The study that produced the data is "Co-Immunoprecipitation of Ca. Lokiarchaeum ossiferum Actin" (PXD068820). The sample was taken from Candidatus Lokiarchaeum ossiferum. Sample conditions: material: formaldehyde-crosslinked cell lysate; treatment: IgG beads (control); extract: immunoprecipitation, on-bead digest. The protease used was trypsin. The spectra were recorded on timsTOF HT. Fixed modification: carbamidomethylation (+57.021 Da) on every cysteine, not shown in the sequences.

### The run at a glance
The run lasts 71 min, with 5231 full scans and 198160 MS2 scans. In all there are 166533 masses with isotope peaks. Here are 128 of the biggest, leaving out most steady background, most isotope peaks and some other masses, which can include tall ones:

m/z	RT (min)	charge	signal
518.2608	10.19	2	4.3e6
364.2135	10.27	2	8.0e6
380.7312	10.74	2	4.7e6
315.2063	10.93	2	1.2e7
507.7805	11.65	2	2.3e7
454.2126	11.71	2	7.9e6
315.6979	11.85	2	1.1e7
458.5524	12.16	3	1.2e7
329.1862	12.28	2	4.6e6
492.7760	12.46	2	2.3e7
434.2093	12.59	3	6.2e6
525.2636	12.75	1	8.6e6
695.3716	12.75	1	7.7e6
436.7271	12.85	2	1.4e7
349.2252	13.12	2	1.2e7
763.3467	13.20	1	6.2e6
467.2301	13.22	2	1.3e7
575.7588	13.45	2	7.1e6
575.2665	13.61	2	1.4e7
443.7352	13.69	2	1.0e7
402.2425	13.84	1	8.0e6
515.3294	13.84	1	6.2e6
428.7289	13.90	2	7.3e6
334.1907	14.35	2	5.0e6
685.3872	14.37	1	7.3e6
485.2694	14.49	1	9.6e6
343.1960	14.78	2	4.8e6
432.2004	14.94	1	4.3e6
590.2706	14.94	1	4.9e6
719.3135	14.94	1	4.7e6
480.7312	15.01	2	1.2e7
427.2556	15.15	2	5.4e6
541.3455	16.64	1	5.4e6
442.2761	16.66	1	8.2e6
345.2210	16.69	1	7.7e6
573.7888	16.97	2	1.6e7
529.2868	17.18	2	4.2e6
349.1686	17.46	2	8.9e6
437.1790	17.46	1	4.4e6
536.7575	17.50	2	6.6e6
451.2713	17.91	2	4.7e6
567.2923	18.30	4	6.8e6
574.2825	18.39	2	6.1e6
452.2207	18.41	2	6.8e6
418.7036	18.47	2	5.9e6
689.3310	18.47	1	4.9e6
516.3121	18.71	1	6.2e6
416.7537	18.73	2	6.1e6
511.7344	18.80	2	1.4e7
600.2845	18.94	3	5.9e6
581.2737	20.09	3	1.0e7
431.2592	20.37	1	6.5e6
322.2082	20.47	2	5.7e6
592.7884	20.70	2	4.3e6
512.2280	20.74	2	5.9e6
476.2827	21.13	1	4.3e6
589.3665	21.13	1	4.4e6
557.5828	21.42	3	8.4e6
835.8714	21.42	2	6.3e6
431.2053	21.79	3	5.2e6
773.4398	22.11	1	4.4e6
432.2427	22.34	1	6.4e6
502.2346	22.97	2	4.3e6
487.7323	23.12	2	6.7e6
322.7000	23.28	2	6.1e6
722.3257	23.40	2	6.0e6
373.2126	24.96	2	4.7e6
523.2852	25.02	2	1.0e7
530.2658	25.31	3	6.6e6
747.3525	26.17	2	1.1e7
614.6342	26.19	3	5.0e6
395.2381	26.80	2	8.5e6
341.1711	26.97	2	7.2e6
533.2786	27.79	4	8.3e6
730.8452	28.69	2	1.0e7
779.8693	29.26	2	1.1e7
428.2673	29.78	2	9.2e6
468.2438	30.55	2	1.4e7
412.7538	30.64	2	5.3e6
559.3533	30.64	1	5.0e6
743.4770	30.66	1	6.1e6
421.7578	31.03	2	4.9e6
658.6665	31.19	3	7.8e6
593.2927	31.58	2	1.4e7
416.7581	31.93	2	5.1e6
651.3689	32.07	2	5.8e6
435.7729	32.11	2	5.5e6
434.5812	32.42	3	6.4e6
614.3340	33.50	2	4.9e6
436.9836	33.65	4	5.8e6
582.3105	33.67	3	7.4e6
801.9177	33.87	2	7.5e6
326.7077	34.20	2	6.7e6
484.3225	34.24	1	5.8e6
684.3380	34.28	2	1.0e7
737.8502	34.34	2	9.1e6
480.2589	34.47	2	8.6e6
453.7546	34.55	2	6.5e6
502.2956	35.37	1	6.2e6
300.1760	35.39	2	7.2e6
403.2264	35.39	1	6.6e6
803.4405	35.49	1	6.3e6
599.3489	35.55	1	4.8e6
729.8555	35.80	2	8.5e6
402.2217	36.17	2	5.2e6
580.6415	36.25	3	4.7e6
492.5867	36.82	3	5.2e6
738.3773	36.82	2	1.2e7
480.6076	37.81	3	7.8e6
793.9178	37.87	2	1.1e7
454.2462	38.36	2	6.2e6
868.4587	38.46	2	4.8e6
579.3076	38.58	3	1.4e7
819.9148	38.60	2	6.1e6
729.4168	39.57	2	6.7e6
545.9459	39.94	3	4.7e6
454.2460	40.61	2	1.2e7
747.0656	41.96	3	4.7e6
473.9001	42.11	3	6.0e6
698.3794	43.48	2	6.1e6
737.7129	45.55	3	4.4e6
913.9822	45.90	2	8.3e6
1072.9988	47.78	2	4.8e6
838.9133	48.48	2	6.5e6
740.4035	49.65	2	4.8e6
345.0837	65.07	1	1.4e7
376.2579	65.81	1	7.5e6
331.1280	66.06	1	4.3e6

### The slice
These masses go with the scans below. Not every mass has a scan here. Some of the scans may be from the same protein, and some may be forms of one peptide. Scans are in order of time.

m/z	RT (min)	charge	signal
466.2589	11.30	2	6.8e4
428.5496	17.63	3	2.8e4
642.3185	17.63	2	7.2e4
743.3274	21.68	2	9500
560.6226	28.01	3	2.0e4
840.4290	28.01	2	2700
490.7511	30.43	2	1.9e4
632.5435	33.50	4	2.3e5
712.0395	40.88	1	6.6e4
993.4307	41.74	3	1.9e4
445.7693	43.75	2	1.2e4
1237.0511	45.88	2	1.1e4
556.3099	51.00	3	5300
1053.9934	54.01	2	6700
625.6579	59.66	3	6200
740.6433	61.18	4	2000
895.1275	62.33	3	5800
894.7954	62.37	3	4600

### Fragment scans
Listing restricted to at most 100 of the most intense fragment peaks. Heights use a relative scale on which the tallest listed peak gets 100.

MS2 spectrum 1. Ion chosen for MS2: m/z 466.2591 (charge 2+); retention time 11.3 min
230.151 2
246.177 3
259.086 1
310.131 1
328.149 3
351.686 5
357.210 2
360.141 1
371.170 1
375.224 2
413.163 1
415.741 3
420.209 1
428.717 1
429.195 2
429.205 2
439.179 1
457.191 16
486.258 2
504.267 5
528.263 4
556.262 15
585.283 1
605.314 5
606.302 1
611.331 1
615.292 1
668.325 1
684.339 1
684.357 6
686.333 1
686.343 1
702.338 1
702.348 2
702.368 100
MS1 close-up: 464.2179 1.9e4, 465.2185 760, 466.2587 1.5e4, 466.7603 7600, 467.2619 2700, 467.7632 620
Peptide call: TKPTEEVK
Conf.: very strong
Source protein: Ion-translocating oxidoreductase complex subunit B (NEF87_000183, A0ABY6HK50)
Peak assignments:
y2 +VK 246.177
y3 +E 375.224
y4 +E 504.267
y5 +T 605.314
y6 +P 702.368
y6²⁺ 351.686
y7²⁺ +K 415.741
b2 +TK 230.151
b6 686.333
y3-H2O 357.210
y4-H2O 486.258
y6-H2O 684.357
b6-H2O 668.325
internal PTE 328.149
internal TEE 360.141
internal PTEE 457.191
internal PTEEV 556.262

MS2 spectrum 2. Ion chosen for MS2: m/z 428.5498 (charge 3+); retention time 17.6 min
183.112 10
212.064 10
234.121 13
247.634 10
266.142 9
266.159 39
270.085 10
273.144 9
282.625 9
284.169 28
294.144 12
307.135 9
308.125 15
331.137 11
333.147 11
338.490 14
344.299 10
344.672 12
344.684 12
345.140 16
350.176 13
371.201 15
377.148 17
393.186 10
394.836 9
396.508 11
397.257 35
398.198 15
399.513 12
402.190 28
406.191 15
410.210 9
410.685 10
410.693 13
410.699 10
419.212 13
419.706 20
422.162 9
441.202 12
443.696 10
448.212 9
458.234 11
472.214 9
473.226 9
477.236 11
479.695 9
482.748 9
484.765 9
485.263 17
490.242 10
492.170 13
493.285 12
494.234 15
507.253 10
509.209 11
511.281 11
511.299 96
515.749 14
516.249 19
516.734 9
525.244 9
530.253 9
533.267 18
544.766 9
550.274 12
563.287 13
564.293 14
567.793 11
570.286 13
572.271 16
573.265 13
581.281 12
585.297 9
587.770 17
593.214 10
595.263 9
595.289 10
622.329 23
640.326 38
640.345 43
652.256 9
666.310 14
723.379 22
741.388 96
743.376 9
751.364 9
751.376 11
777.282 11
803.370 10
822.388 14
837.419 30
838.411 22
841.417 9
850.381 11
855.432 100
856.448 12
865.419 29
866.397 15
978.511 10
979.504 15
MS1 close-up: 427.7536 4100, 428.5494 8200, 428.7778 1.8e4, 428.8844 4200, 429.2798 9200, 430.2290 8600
Peptide call: NSNLNTENIHK
Conf.: very strong
Source protein: Ribophorin 1 superfamily protein (NEF87_004444, A0ABY6HXA6)
Peak assignments:
y2 +HK 284.169
y3 +I 397.257
y4 +N 511.299
y5 +E 640.345
y6 +T 741.388
y6²⁺ 371.201
y7 +N 855.432
y8²⁺ +L 484.765
y10²⁺ +SN 585.297
y2-H2O 266.159
y4-H2O 493.285
y5-H2O 622.329
y6-H2O 723.379
y7-H2O 837.419
y7-NH3 838.411
y7-H2O²⁺ 419.212
y7-NH3²⁺ 419.706
y9-NH3²⁺ 533.267
b5-H2O 525.244
internal NTE 345.140
internal ENIH 494.234

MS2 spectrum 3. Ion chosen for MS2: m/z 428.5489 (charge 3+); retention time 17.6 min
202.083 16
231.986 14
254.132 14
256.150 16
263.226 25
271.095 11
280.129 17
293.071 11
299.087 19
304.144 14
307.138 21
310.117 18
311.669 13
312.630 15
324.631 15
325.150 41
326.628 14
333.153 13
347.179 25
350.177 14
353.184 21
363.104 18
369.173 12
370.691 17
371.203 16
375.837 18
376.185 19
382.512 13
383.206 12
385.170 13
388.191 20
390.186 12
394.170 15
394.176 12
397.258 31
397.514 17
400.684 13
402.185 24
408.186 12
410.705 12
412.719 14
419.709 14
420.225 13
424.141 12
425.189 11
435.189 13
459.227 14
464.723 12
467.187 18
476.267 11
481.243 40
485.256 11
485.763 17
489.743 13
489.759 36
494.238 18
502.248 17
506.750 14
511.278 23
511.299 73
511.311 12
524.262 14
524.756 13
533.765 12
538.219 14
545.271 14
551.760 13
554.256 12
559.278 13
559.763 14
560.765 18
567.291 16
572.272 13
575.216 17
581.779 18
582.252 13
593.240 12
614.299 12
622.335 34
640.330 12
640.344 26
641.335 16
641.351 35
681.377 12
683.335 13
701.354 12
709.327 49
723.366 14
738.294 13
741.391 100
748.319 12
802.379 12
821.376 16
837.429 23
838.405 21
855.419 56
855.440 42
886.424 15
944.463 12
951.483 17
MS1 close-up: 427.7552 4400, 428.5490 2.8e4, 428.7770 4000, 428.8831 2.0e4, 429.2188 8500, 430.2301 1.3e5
Same precursor as scan 2 and at about the same time. Shared peaks include scan 2's y3, y4, y5, y6, y6²⁺ and y7.
Peptide call: NSNLNTENIHK
Conf.: very strong
Source protein: Ribophorin 1 superfamily protein (NEF87_004444, A0ABY6HXA6)
Peak assignments:
y3 +IHK 397.258
y4 +N 511.299
y4²⁺ 256.150
y5 +E 640.344
y6 +T 741.391
y6²⁺ 371.203
y7 +N 855.440
b2 +NS 202.083
y5-H2O 622.335
y5-H2O²⁺ 311.669
y7-H2O 837.429
y7-NH3 838.405
y7-NH3²⁺ 419.709
y8-NH3 951.483
b10-NH3²⁺ 560.765
internal ENIH 494.238

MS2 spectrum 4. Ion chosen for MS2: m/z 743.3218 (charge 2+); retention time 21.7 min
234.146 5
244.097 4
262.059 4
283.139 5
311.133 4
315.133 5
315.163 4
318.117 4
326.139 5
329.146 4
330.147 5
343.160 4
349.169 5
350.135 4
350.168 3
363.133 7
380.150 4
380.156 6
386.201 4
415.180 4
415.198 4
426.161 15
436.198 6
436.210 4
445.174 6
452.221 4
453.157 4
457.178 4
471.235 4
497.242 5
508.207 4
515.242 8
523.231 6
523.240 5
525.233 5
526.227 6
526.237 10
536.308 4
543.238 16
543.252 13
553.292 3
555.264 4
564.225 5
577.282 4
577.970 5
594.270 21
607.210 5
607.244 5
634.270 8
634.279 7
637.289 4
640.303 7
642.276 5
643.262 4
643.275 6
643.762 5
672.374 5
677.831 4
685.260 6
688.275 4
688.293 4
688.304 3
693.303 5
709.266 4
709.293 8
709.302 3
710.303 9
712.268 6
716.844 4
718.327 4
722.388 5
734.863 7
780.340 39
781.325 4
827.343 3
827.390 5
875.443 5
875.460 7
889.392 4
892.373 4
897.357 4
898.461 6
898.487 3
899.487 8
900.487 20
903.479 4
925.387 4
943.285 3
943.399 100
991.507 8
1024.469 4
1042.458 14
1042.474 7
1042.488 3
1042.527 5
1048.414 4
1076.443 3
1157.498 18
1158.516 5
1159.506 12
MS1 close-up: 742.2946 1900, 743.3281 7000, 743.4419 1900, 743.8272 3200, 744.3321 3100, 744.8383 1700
Peptide call: EAQDVYADASSDSK
Conf.: very strong
Source protein: DNA topoisomerase 6 subunit B (NEF87_001819, A0ABY6HPU1)
Peak assignments:
y2 +SK 234.146
y3 +D 349.169
y4 +S 436.198
y5 +S 523.240
y6 +A 594.270
y7 +D 709.302
y8 +A 780.340
y9 +Y 943.399
y10 +V 1042.474
y11 +D 1157.498
y12²⁺ +Q 643.275
b3 +EAQ 329.146
b5 +DV 543.238
b8 +YAD 892.373
y9-H2O 925.387
y10-H2O 1024.469
y12-H2O²⁺ 634.279
b3-H2O 311.133
b4-H2O 426.161
b5-H2O 525.233
b6-H2O 688.293
internal QDV 343.160
internal YAD 350.135

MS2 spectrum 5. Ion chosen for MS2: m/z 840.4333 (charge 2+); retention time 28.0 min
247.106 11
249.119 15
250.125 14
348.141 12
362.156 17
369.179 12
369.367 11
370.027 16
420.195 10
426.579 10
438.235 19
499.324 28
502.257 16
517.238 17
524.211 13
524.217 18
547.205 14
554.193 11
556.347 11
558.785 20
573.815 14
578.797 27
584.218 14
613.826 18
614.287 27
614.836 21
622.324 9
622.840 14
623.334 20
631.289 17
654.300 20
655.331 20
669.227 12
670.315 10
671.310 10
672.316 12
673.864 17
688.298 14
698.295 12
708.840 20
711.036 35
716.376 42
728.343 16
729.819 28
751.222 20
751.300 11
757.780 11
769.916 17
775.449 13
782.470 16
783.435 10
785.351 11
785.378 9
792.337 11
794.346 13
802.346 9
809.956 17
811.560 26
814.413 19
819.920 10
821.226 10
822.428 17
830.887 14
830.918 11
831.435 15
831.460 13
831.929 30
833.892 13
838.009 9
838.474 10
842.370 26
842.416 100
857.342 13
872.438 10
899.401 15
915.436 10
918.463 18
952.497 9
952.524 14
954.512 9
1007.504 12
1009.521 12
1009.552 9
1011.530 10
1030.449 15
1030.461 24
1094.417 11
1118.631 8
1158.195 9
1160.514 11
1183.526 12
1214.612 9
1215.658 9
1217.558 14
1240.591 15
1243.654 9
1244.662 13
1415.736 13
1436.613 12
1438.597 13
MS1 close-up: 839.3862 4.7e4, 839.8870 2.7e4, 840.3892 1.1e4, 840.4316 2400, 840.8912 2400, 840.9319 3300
Peptide call: TFSTPHGGGGPGAGPVGVK
Conf.: very strong
Source protein: glycine dehydrogenase (aminomethyl-transferring) (NEF87_002433, A0ABY6HRK8)
Peak assignments:
y5 499.324
y6 +G 556.347
y10 838.474
y12 +GG 952.524
y13 +G 1009.552
y14²⁺ +H 573.815
y15 +P 1243.654
y15²⁺ 622.324
y17²⁺ +ST 716.376
b2 +TF 249.119
b6 671.310
b7 +G 728.343
b8 +G 785.351
b9 +G 842.370
b10 +G 899.401
y15-NH3²⁺ 613.826
b17-H2O²⁺ 708.840
p-H2O²⁺ 831.435
p-NH3²⁺ 831.929
y15+i 1244.662

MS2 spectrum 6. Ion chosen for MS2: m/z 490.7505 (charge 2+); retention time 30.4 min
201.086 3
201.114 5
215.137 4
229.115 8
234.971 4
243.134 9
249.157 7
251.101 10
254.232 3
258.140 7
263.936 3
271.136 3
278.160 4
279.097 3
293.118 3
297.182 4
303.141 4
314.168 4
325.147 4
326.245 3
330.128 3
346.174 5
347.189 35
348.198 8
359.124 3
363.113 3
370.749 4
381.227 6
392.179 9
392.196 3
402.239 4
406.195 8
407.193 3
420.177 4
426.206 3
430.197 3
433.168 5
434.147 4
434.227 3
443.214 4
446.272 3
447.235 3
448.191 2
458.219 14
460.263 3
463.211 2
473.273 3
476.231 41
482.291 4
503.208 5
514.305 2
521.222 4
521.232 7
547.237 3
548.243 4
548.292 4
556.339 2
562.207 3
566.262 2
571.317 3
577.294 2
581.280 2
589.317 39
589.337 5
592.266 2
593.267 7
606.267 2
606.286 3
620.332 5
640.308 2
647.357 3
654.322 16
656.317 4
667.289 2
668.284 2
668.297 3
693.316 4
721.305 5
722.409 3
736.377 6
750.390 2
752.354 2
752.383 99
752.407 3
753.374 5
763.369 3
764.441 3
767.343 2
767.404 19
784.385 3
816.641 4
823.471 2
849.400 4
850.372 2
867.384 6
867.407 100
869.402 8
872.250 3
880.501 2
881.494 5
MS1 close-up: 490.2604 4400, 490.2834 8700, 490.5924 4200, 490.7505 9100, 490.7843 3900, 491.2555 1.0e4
Peptide call: LDYLEAEK
Conf.: very strong
Source protein: Ribophorin 1 superfamily protein (NEF87_004444, A0ABY6HXA6)
Peak assignments:
y3 +AEK 347.189
y4 +E 476.231
y5 +L 589.317
y6 +Y 752.383
y7 +D 867.407
b2 +LD 229.115
b3 +Y 392.179
y2-H2O 258.140
y4-H2O 458.219
y5-H2O 571.317
y7-H2O 849.400
y7-NH3 850.372
internal EA 201.086
internal LE-CO 215.137
internal LE 243.134
internal DY-CO 251.101
internal DY 279.097
internal LEA 314.168
internal EAE 330.128
internal YLE 406.195
internal LEAE 443.214
internal DYLE 521.222

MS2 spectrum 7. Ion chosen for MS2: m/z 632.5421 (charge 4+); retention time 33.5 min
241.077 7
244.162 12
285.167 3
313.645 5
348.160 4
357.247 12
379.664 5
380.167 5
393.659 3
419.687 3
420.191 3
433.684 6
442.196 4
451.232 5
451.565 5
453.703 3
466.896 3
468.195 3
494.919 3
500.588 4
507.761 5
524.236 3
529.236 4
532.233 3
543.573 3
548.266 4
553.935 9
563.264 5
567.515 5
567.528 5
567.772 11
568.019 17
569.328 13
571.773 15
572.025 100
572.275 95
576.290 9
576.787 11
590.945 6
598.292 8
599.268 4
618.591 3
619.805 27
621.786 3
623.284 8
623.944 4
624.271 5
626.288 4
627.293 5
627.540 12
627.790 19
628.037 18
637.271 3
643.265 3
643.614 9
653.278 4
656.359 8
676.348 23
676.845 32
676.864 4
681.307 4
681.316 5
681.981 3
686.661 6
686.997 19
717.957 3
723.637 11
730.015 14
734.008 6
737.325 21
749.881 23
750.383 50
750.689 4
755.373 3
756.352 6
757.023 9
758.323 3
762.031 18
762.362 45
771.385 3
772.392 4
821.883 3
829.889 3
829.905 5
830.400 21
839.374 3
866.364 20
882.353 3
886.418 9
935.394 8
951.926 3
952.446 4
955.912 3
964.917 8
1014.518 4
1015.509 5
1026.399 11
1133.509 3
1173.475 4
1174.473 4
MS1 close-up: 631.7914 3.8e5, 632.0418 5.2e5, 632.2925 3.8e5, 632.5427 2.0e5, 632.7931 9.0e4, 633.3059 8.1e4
Peptide call: QEPDRNECFLSHKDDSPDLPK
Conf.: moderate
Peak assignments:
y2 +PK 244.162
y3 +L 357.247
y5 +PD 569.328
y5²⁺ 285.167
y6 +S 656.359
y7 +D 771.385
y8 +D 886.418
y9 +K 1014.518
y9²⁺ 507.761
y10²⁺ +H 576.290
y11²⁺ +S 619.805
y12²⁺ +L 676.348
y12³⁺ 451.232
y13²⁺ +F 749.881
y14²⁺ +C 829.889
y17³⁺ +RNE 686.661
b5 626.288
b5²⁺ 313.645
y10-NH3²⁺ 567.772
b2-NH3 241.077
b19-H2O²⁺ 1133.509
a5 598.292
p-H2O⁴⁺ 628.037
y12³⁺+i 451.565
y10²⁺+i 576.787
y12²⁺+i 676.845

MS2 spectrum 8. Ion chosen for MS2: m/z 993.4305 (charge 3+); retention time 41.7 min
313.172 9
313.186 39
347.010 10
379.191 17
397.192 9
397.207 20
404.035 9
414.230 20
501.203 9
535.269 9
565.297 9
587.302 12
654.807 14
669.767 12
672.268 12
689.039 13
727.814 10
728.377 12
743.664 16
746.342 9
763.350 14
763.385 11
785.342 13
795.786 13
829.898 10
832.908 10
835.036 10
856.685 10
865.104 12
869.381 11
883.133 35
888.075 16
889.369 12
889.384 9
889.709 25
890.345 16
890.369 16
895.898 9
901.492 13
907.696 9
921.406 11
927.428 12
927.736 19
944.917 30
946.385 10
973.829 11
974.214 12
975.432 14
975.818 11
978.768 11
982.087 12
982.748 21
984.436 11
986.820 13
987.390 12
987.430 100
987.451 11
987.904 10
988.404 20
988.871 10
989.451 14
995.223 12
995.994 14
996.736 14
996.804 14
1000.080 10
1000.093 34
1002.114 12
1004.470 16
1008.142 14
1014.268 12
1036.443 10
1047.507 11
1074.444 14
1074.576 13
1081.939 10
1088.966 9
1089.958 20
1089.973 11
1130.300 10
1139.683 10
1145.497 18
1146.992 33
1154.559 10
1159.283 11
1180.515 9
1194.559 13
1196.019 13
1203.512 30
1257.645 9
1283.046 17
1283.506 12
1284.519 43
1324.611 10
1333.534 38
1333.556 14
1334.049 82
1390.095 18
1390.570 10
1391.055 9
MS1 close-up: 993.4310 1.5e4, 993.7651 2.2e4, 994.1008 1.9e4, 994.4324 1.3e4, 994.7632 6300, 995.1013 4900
Peptide call: QAITCDLCESTEFDKPQCVEYCPK
Conf.: strong
Source protein: Ion-translocating oxidoreductase complex subunit B (NEF87_000183, A0ABY6HK50)
Peak assignments:
y9 1180.515
y10²⁺ +K 654.807
y17²⁺ 1088.966
y18²⁺ +L 1145.497
y20²⁺ +CD 1283.046
y21²⁺ +T 1333.556
y21³⁺ 889.369
y22²⁺ +I 1390.095
b3 +QAI 313.186
b4 +T 414.230
b4-NH3 397.207
b6-NH3 672.268
b7-NH3 785.342
b9-NH3 1074.444
b12-H2O 1390.570
p-H2O³⁺ 987.430
y21³⁺+i 889.709

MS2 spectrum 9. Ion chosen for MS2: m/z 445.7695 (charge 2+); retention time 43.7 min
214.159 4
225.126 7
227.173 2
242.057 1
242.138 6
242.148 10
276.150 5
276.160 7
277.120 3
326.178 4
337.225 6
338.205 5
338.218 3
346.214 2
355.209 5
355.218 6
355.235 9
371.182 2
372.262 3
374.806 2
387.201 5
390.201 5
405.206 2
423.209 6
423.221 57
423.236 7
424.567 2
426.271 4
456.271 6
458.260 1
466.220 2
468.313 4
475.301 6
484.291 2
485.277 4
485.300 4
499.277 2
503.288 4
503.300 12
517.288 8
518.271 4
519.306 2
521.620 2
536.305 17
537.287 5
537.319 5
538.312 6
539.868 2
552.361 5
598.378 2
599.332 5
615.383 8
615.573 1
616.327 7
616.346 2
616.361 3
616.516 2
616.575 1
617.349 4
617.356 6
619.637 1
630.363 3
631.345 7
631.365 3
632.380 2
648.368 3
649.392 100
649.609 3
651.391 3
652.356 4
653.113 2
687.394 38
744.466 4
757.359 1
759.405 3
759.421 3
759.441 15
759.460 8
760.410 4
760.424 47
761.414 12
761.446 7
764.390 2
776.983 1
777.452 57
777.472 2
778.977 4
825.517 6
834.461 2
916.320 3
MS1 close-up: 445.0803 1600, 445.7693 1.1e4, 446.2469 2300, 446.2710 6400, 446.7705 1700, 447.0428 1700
Peptide call: IQLIFEK
Conf.: moderate
Source protein: glycine dehydrogenase (aminomethyl-transferring) (NEF87_002433, A0ABY6HRK8), if the peptide is right
Peak assignments:
y2 +EK 276.160
y3 +F 423.221
y4 +I 536.305
y5 +L 649.392
y6 +Q 777.452
b2 +IQ 242.148
b3 +L 355.235
b4 +I 468.313
b5 +F 615.383
y3-H2O 405.206
y6-H2O 759.441
y6-NH3 760.424
b2-NH3 225.126
b3-H2O 337.225
b3-NH3 338.205
a2 214.159
internal LI 227.173
internal FE 277.120
internal IFE 390.201
internal LIFE 503.288

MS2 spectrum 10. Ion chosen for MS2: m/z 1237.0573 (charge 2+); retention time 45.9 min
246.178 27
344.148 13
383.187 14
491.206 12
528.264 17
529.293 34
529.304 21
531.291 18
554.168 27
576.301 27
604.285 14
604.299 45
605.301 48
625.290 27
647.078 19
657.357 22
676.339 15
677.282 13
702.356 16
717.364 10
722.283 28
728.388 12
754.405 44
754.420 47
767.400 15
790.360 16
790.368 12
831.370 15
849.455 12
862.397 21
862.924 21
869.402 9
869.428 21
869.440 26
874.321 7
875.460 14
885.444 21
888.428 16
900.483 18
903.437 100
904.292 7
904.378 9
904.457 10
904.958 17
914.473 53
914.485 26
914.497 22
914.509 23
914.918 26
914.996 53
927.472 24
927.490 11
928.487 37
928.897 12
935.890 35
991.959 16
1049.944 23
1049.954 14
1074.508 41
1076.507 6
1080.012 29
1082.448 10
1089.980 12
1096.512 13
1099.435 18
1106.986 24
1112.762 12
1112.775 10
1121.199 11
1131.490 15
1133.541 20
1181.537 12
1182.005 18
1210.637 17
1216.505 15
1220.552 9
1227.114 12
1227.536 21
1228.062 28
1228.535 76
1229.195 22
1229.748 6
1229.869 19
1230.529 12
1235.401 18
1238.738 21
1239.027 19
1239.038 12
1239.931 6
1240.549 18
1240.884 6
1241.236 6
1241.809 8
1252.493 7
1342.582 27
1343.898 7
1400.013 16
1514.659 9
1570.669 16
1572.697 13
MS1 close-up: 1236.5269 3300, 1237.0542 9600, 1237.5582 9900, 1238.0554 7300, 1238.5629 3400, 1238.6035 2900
Peptide call: IFDDIGELGNGDNEDDPQPDAVK
Conf.: very strong
Source protein: Ribophorin 1 superfamily protein (NEF87_004444, A0ABY6HXA6)
Peak assignments:
y2 +VK 246.178
y5 +PDA 529.293
y6 +Q 657.357
y7 +P 754.405
y8 +D 869.440
y11 +NED 1227.536
y12 +D 1342.582
y15 +GNG 1570.669
y19²⁺ 991.959
y21²⁺ +DD 1106.986
b4 491.206
b5 +I 604.299
b7 +GE 790.360
b8 +L 903.437
b10 +GN 1074.508
b8-H2O 885.444
a5 576.301
p-H2O²⁺ 1228.062
p-NH3²⁺ 1228.535

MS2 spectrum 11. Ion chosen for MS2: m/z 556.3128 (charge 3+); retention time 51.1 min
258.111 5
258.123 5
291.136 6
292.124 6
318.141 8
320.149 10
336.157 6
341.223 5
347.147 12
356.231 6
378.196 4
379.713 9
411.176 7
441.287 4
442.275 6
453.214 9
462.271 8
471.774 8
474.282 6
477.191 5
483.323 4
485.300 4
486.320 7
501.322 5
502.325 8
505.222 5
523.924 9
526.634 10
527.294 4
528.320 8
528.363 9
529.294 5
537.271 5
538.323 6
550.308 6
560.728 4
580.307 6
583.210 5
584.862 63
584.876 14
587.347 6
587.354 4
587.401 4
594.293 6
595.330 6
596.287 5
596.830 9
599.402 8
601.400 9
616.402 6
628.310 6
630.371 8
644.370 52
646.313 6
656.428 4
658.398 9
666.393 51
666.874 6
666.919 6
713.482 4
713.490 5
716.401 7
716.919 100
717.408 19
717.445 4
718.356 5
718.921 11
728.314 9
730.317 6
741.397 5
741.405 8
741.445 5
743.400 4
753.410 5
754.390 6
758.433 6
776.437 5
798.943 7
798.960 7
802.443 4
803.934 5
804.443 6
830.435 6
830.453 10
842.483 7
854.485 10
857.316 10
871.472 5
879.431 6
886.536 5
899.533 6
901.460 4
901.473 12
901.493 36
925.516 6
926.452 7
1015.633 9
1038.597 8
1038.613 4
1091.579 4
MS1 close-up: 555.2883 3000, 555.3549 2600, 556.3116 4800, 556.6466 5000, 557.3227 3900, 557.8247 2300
Peptide call: AYTYILALGAEGLRR
Conf.: very strong
Source protein: glycine dehydrogenase (aminomethyl-transferring) (NEF87_002433, A0ABY6HRK8)
Peak assignments:
y4 501.322
y5 +E 630.371
y7 +GA 758.433
y7²⁺ 379.713
y9²⁺ +AL 471.774
y10²⁺ +L 528.320
y11²⁺ +I 584.862
y12²⁺ +Y 666.393
y13²⁺ +T 716.919
b3 +AYT 336.157
y7-NH3 741.397
y8-NH3 854.485
y9-NH3 925.516
y10-NH3 1038.613
b3-H2O 318.141
b5-H2O 594.293
p-H2O³⁺ 550.308
internal GAE 258.111

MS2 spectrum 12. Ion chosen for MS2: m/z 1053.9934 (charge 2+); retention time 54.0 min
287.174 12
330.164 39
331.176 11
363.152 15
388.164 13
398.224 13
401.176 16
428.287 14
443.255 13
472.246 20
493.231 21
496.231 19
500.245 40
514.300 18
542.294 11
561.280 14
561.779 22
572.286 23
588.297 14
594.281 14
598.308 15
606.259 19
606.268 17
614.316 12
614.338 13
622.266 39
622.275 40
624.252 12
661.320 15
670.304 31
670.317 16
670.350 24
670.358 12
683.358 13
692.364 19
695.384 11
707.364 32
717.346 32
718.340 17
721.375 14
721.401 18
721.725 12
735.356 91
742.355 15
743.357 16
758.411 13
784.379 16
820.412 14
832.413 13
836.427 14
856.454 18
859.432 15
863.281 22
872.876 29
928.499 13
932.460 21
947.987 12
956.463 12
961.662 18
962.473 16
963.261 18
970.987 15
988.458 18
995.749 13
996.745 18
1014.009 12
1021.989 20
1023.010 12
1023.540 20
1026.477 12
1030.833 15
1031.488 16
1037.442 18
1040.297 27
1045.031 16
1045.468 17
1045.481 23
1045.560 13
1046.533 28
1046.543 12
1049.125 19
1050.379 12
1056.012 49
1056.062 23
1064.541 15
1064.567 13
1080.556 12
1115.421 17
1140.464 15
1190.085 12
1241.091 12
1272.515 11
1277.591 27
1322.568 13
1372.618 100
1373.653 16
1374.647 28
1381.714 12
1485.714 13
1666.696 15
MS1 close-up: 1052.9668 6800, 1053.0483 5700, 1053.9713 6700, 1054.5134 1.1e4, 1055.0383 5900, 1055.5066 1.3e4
Peptide call: SLEYELPVDDYISSEYGK
Conf.: moderate
Source protein: Ribophorin 1 superfamily protein (NEF87_004444, A0ABY6HXA6), if the peptide is right
Peak assignments:
y4 496.231
y6 +SS 670.304
y12 1372.618
y13 +L 1485.714
y13²⁺ 743.357
b3 +SLE 330.164
b4 +Y 493.231
b5 +E 622.275
b6 +L 735.356
b7 +P 832.413
b6-H2O 717.346
a5 594.281
a6 707.364
p-NH3²⁺ 1045.481

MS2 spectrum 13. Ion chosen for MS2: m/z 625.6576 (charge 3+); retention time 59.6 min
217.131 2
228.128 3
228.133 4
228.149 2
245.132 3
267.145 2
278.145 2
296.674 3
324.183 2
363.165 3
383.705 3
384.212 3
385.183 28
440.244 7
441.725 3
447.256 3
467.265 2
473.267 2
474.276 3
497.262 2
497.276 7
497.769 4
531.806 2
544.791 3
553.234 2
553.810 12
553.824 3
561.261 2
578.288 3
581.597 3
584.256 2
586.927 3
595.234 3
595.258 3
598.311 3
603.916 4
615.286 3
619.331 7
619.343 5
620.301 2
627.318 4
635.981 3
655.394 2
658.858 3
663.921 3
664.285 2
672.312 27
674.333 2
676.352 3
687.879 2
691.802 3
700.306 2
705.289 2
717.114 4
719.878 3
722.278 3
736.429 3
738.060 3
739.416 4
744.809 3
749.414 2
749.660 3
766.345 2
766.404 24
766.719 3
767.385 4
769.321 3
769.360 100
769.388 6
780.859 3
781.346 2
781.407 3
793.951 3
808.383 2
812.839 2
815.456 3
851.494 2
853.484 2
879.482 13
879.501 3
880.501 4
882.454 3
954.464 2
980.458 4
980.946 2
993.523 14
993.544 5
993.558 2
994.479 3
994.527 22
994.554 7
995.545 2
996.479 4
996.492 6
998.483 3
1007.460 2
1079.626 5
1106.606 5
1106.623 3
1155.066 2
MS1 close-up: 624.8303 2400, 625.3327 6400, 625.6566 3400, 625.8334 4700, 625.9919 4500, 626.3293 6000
Peptide call: ARPFFFINLPGYNYR
Conf.: very strong
Source protein: Uncharacterized protein (NEF87_004042, A0ABY6HY19)
Peak assignments:
y4 615.286
y5 +G 672.312
y6 +P 769.360
y6²⁺ 385.183
y7 +L 882.454
y7²⁺ 441.725
y8 +N 996.492
b2 +AR 228.149
b5 +PFF 619.331
b6 +F 766.404
b6²⁺ 383.705
b7 +I 879.482
b7²⁺ 440.244
b8 +N 993.523
b8²⁺ 497.262
b9 +L 1106.606
b9²⁺ 553.810
b13²⁺ 769.388
y10-NH3²⁺ 620.301
y12-NH3²⁺ 767.385
a7 851.494
internal IN 228.133

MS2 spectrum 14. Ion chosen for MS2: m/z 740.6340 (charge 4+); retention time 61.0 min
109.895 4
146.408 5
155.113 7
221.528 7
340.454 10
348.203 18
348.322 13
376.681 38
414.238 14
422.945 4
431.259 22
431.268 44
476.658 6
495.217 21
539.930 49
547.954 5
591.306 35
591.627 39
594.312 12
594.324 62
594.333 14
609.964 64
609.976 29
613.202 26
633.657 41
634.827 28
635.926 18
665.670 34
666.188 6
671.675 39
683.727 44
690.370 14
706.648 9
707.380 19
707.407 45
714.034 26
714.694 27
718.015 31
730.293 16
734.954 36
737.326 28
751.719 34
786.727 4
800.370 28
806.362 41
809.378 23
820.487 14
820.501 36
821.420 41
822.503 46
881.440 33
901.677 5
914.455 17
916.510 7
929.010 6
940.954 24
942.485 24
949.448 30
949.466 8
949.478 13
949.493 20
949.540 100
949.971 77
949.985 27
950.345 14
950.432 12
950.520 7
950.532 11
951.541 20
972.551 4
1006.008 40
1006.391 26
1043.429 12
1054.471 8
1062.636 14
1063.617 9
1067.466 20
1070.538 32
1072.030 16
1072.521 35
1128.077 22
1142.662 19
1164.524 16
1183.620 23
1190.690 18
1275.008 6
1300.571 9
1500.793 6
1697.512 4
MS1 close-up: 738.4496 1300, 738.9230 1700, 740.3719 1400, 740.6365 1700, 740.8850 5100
Peptide call: LPHFANIHPLQEENEGAIELIYNLGK
Conf.: strong
Source protein: glycine dehydrogenase (aminomethyl-transferring) (NEF87_002433, A0ABY6HRK8)
Peak assignments:
y4 431.259
y5 +Y 594.324
y6 +I 707.407
y7 +L 820.487
y8 +E 949.540
y9 +I 1062.636
y11 +GA 1190.690
y25³⁺ 949.493
b3 +LPH 348.203
b17²⁺ 949.466
b18²⁺ +I 1006.008
b19²⁺ +E 1070.538
b19³⁺ 714.034
b20³⁺ +L 751.719
b21²⁺ +I 1183.620
y4-NH3 414.238
y6-NH3 690.370
b17-NH3²⁺ 940.954

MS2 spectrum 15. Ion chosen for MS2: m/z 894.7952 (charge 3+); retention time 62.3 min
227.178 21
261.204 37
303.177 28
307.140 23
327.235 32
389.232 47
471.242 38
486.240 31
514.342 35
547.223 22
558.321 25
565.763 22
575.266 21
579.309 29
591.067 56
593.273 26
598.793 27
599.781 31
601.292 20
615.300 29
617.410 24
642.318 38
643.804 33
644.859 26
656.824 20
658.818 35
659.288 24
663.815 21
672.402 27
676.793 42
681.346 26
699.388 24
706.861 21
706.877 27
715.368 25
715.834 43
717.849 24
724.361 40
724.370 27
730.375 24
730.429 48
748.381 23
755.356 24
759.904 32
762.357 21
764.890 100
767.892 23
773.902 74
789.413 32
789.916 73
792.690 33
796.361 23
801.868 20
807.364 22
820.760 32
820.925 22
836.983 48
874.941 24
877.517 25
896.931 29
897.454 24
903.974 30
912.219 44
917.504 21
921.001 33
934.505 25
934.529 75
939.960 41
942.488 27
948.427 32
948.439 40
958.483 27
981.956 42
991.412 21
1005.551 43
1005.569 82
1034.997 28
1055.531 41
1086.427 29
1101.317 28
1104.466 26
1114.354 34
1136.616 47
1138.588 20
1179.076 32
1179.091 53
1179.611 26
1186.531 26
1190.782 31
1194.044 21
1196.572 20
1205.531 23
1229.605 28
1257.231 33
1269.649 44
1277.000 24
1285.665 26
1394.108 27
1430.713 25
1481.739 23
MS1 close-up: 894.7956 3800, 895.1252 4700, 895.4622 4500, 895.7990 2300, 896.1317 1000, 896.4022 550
Peptide call: IIVPDSAHGTNPASSVMAGFDIIEIK
Conf.: strong
Source protein: glycine dehydrogenase (aminomethyl-transferring) (NEF87_002433, A0ABY6HRK8)
Peak assignments:
y3 +EIK 389.232
y6 +DII 730.429
y7 +F 877.517
y8 +G 934.529
y9 +A 1005.569
y10 +M 1136.616
y15²⁺ 789.413
y23²⁺ 1179.076
b2 +II 227.178
b15²⁺ 724.361
b16²⁺ +V 773.902
b18²⁺ +MA 874.941
y8-NH3 917.504
b15-NH3 1430.713
b15-H2O²⁺ 715.368
b16-H2O²⁺ 764.890
b23-H2O²⁺ 1138.588

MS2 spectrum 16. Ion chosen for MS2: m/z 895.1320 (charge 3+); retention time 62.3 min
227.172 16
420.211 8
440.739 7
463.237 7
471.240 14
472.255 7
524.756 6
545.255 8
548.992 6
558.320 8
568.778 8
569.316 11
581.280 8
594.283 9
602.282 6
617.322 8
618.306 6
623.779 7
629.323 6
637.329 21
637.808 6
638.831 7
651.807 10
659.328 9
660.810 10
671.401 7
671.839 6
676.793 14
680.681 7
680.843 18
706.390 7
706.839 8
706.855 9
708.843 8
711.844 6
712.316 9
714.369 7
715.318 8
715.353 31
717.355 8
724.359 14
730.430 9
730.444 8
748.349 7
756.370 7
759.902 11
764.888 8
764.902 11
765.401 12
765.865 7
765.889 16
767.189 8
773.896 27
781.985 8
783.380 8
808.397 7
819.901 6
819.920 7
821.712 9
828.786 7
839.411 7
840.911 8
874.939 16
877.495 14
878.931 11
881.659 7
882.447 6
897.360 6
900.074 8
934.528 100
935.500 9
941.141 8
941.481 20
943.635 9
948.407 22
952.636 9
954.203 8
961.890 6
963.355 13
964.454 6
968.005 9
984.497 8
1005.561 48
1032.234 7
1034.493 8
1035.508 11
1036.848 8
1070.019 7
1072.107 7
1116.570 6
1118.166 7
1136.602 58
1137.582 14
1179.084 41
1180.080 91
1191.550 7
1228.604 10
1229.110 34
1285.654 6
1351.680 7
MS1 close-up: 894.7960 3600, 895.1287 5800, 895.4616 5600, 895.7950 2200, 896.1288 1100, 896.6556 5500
Peptide call: IIVPDSAHGTNPASSVMAGFDIIEIK via the M+1 peak
Conf.: strong
Source protein: glycine dehydrogenase (aminomethyl-transferring) (NEF87_002433, A0ABY6HRK8)
Peak assignments:
y6 730.430
y7 +F 877.495
y8 +G 934.528
y9 +A 1005.561
y10 +M 1136.602
y23²⁺ 1179.084
y24²⁺ +V 1228.604
b2 +II 227.172
b13²⁺ 637.329
b14²⁺ +S 680.843
b15²⁺ +S 724.359
b16²⁺ +V 773.896
b17²⁺ +M 839.411
b18²⁺ +A 874.939
b21²⁺ +GFD 1034.493
b14-H2O²⁺ 671.839
b15-H2O²⁺ 715.353
b16-H2O²⁺ 764.888
y24²⁺+i 1229.110

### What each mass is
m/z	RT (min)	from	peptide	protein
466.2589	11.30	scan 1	TKPTEEVK	Ion-translocating oxidoreductase complex subunit B (A0ABY6HK50)
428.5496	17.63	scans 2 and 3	NSNLNTENIHK	Ribophorin 1 superfamily protein (A0ABY6HXA6)
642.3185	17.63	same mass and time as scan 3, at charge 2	NSNLNTENIHK	Ribophorin 1 superfamily protein (A0ABY6HXA6)
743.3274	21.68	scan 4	EAQDVYADASSDSK	DNA topoisomerase 6 subunit B (A0ABY6HPU1)
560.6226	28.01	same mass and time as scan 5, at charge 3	TFSTPHGGGGPGAGPVGVK	glycine dehydrogenase (aminomethyl-transferring) (A0ABY6HRK8)
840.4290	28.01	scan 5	TFSTPHGGGGPGAGPVGVK	glycine dehydrogenase (aminomethyl-transferring) (A0ABY6HRK8)
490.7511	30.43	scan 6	LDYLEAEK	Ribophorin 1 superfamily protein (A0ABY6HXA6)
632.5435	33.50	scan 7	QEPDRNECFLSHKDDSPDLPK (uncertain)	-
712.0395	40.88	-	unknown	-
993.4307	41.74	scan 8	QAITCDLCESTEFDKPQCVEYCPK	Ion-translocating oxidoreductase complex subunit B (A0ABY6HK50)
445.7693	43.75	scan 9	IQLIFEK (uncertain)	glycine dehydrogenase (aminomethyl-transferring) (A0ABY6HRK8), if the peptide is right
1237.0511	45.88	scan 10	IFDDIGELGNGDNEDDPQPDAVK	Ribophorin 1 superfamily protein (A0ABY6HXA6)
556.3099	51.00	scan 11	AYTYILALGAEGLRR	glycine dehydrogenase (aminomethyl-transferring) (A0ABY6HRK8)
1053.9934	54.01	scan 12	SLEYELPVDDYISSEYGK (uncertain)	Ribophorin 1 superfamily protein (A0ABY6HXA6), if the peptide is right
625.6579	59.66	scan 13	ARPFFFINLPGYNYR	Uncharacterized protein (A0ABY6HY19)
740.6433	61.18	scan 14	LPHFANIHPLQEENEGAIELIYNLGK	glycine dehydrogenase (aminomethyl-transferring) (A0ABY6HRK8)
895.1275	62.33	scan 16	IIVPDSAHGTNPASSVMAGFDIIEIK via the M+1 peak	glycine dehydrogenase (aminomethyl-transferring) (A0ABY6HRK8)
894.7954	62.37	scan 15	IIVPDSAHGTNPASSVMAGFDIIEIK	glycine dehydrogenase (aminomethyl-transferring) (A0ABY6HRK8)

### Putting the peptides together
- Scans 1 and 8: 2 peptides of Ion-translocating oxidoreductase complex subunit B (NEF87_000183, A0ABY6HK50). These scans cover residues 5-12 and 120-143 of its 181 residues.
- Scans 2, 3, 6 and 10: 3 peptides of Ribophorin 1 superfamily protein (NEF87_004444, A0ABY6HXA6). These scans cover residues 290-312, 395-405 and 554-561 of its 616 residues. Scan 12 may belong here too.
- Scans 5, 11, 14, 15 and 16: 4 peptides of glycine dehydrogenase (aminomethyl-transferring) (NEF87_002433, A0ABY6HRK8). These scans cover residues 93-118, 161-186, 270-288 and 333-347 of its 477 residues. Scan 9 may belong here too.